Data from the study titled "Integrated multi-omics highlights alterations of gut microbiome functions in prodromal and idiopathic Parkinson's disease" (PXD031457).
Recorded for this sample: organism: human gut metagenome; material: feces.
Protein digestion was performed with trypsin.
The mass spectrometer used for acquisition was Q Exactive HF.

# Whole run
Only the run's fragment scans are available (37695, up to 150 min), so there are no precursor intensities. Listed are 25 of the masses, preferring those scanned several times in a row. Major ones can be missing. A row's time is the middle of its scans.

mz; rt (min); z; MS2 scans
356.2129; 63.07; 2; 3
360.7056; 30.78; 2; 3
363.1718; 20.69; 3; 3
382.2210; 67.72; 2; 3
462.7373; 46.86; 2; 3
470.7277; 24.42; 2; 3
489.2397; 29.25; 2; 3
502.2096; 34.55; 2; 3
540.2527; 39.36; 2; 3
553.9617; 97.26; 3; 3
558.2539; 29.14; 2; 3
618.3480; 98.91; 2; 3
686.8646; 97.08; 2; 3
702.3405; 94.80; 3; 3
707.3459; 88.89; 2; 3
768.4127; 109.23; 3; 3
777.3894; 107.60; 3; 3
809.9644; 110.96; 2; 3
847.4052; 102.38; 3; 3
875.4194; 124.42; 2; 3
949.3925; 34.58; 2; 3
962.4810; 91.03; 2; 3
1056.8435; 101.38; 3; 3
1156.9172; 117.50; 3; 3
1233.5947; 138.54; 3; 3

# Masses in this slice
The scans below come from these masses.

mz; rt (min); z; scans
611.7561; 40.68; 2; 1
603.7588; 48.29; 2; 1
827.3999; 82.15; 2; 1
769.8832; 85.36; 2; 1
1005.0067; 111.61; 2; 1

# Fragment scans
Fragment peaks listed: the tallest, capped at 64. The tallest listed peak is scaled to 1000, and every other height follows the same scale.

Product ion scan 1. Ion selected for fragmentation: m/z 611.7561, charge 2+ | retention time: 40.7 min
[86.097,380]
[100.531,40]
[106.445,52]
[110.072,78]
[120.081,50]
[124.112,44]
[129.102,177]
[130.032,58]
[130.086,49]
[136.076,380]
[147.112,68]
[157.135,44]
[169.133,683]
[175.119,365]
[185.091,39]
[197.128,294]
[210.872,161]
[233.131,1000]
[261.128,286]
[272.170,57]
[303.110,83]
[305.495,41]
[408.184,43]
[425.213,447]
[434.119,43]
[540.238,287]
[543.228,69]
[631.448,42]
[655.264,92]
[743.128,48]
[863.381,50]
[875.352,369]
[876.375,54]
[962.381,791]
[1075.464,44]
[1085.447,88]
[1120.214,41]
Identified fragments:
175.119	y1 +R
425.213	y3 +SY
540.238	y4 +D
655.264	y5 +D
875.352	y7 +GY
962.381	y8 +S
1075.464	y9 +L
261.128	b2 +M[+15.9949]L
408.184	y3-NH3
197.128	b2-CH4SO
233.131	a2
86.097	immonium L/I
136.076	immonium Y
Leading candidate: M[+15.9949]LSGYDDSYR
Certainty: 99%
Alternative assignments: none

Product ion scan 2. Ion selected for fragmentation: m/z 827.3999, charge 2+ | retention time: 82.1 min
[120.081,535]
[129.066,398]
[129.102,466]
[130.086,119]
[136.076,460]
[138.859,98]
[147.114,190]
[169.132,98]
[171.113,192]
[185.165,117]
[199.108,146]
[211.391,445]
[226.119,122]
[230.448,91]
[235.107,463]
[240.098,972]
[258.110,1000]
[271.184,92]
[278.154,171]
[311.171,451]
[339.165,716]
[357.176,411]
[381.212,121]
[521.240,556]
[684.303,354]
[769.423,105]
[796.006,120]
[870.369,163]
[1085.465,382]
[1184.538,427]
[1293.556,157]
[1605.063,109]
Identified fragments:
147.114	y1 +K
278.154	y2 +M
521.240	y5 +GGE
684.303	y6 +Y
870.369	y7 +W
1085.465	y9 +NT
1184.538	y10 +V
258.110	b2 +EQ
357.176	b3 +V
129.102	y1-H2O
130.086	y1-NH3
240.098	b2-H2O
339.165	b3-H2O
136.076	immonium Y
Leading candidate: EQVIVNTWYGGEMK
Certainty: 99%
Alternative assignments: none

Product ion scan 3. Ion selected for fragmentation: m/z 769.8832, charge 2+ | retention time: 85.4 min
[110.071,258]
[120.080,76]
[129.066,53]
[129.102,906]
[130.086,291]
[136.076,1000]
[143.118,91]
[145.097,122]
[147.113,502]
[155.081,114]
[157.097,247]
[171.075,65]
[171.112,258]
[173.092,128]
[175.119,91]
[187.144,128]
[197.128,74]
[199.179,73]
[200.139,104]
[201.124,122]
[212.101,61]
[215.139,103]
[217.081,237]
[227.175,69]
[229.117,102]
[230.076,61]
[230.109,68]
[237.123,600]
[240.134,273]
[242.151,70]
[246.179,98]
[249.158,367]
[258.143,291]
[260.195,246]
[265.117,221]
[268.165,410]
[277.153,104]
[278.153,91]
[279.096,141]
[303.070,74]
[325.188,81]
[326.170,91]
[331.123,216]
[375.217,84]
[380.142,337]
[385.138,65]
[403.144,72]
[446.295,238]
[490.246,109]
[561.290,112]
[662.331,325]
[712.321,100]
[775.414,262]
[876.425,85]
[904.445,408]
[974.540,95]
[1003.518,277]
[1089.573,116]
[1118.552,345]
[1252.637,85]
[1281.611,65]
Identified fragments:
147.113	y1 +K
260.195	y2 +L
375.217	y3 +D
490.246	y4 +D
561.290	y5 +A
662.331	y6 +T
775.414	y7 +L
904.445	y8 +E
1003.518	y9 +V
1118.552	y10 +D
1281.611	y11 +Y
157.097	b2 +GV
258.143	b3 +T
130.086	y1-NH3
240.134	b3-H2O
129.102	a2
145.097	int TA-CO
155.081	int TA-H2O
173.092	int TA
187.144	int LT-CO
197.128	int LT-H2O
201.124	int VT
215.139	int LT
229.117	int VE
237.123	int TY-CO
265.117	int TY
279.096	int YD
380.142	int TYD
403.144	int TADD
136.076	immonium Y
Leading candidate: GVTYDVELTADDLK
Certainty: 99%
Alternative assignments: none

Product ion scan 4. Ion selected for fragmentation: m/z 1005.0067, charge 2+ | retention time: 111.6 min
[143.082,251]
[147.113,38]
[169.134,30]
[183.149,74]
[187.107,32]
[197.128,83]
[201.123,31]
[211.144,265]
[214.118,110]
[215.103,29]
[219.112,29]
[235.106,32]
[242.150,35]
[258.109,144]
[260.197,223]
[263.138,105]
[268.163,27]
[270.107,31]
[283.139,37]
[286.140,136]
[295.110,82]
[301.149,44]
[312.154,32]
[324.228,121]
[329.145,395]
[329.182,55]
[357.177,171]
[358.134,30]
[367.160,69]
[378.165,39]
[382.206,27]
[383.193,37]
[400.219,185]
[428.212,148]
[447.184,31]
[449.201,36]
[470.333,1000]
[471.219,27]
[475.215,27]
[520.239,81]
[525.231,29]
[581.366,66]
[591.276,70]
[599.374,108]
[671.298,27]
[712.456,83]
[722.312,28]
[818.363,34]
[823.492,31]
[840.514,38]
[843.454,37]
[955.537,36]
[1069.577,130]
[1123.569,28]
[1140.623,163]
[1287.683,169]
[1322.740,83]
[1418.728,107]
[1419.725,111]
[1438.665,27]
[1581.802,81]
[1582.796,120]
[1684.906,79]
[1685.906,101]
Identified fragments:
147.113	y1 +K
260.197	y2 +I
470.333	y4 +PL
599.374	y5 +E
712.456	y6 +L
840.514	y7 +Q
955.537	y8 +D
1069.577	y9 +N
1140.623	y10 +A
1287.683	y11 +F
1418.728	y12 +M
1581.802	y13 +Y
143.082	b2 +AA
214.118	b3 +A
329.145	b4 +D
428.212	b5 +V
591.276	b6 +Y
722.312	b7 +M
581.366	y5-H2O
823.492	y7-NH3
301.149	a4
400.219	a5
183.149	int PL-CO
187.107	int DV-CO
211.144	int PL
215.103	int DV
219.112	int FA
242.150	int QL
258.109	int AAD
263.138	int VY
286.140	int ADV
295.110	int YM
324.228	int PLI
357.177	int DQL
358.134	int NDQ
378.165	int DVY
449.201	int ADVY
471.219	int NDQL
1419.725	y12 iso1
1582.796	y13 iso1
Leading candidate: AAADVYMFANDQLEPLIK
Certainty: 99%
Alternative assignments: none

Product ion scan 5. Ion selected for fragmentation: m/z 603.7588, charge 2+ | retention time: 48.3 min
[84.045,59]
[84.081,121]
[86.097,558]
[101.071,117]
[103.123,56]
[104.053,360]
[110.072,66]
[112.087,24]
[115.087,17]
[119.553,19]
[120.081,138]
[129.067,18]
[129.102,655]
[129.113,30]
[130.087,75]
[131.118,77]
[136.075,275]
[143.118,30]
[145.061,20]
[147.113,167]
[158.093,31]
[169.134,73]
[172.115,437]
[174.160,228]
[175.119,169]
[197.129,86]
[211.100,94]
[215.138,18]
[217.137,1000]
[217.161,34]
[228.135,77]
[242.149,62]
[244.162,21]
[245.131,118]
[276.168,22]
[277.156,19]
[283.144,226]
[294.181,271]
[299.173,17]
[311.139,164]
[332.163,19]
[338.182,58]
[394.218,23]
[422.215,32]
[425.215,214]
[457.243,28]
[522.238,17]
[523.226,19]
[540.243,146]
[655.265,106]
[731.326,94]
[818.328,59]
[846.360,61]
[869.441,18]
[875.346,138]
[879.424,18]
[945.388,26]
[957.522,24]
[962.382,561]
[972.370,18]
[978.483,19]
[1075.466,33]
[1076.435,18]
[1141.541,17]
Against scan 1, the neutral mass is about 15.99 Da lighter. Recurring here: that scan's y1, y3, y4, y5, y7, y8 and y9. Shifted by that mass: scan 1's b2 to 245.131.
Identified fragments:
175.119	y1 +R
338.182	y2 +Y
425.215	y3 +S
540.243	y4 +D
655.265	y5 +D
818.328	y6 +Y
875.346	y7 +G
962.382	y8 +S
1075.466	y9 +L
245.131	b2 +ML
332.163	b3 +S
158.093	y1-NH3
217.137	a2
145.061	int SG
86.097	immonium L/I
104.053	immonium M
112.087	immonium R-NH3
129.113	immonium R
136.075	immonium Y
Leading candidate: MLSGYDDSYR
Certainty: 99%
Alternative assignments: none

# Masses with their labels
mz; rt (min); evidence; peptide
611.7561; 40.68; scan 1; M[+15.9949]LSGYDDSYR
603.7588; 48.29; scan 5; MLSGYDDSYR
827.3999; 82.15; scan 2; EQVIVNTWYGGEMK
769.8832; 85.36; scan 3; GVTYDVELTADDLK
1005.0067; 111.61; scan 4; AAADVYMFANDQLEPLIK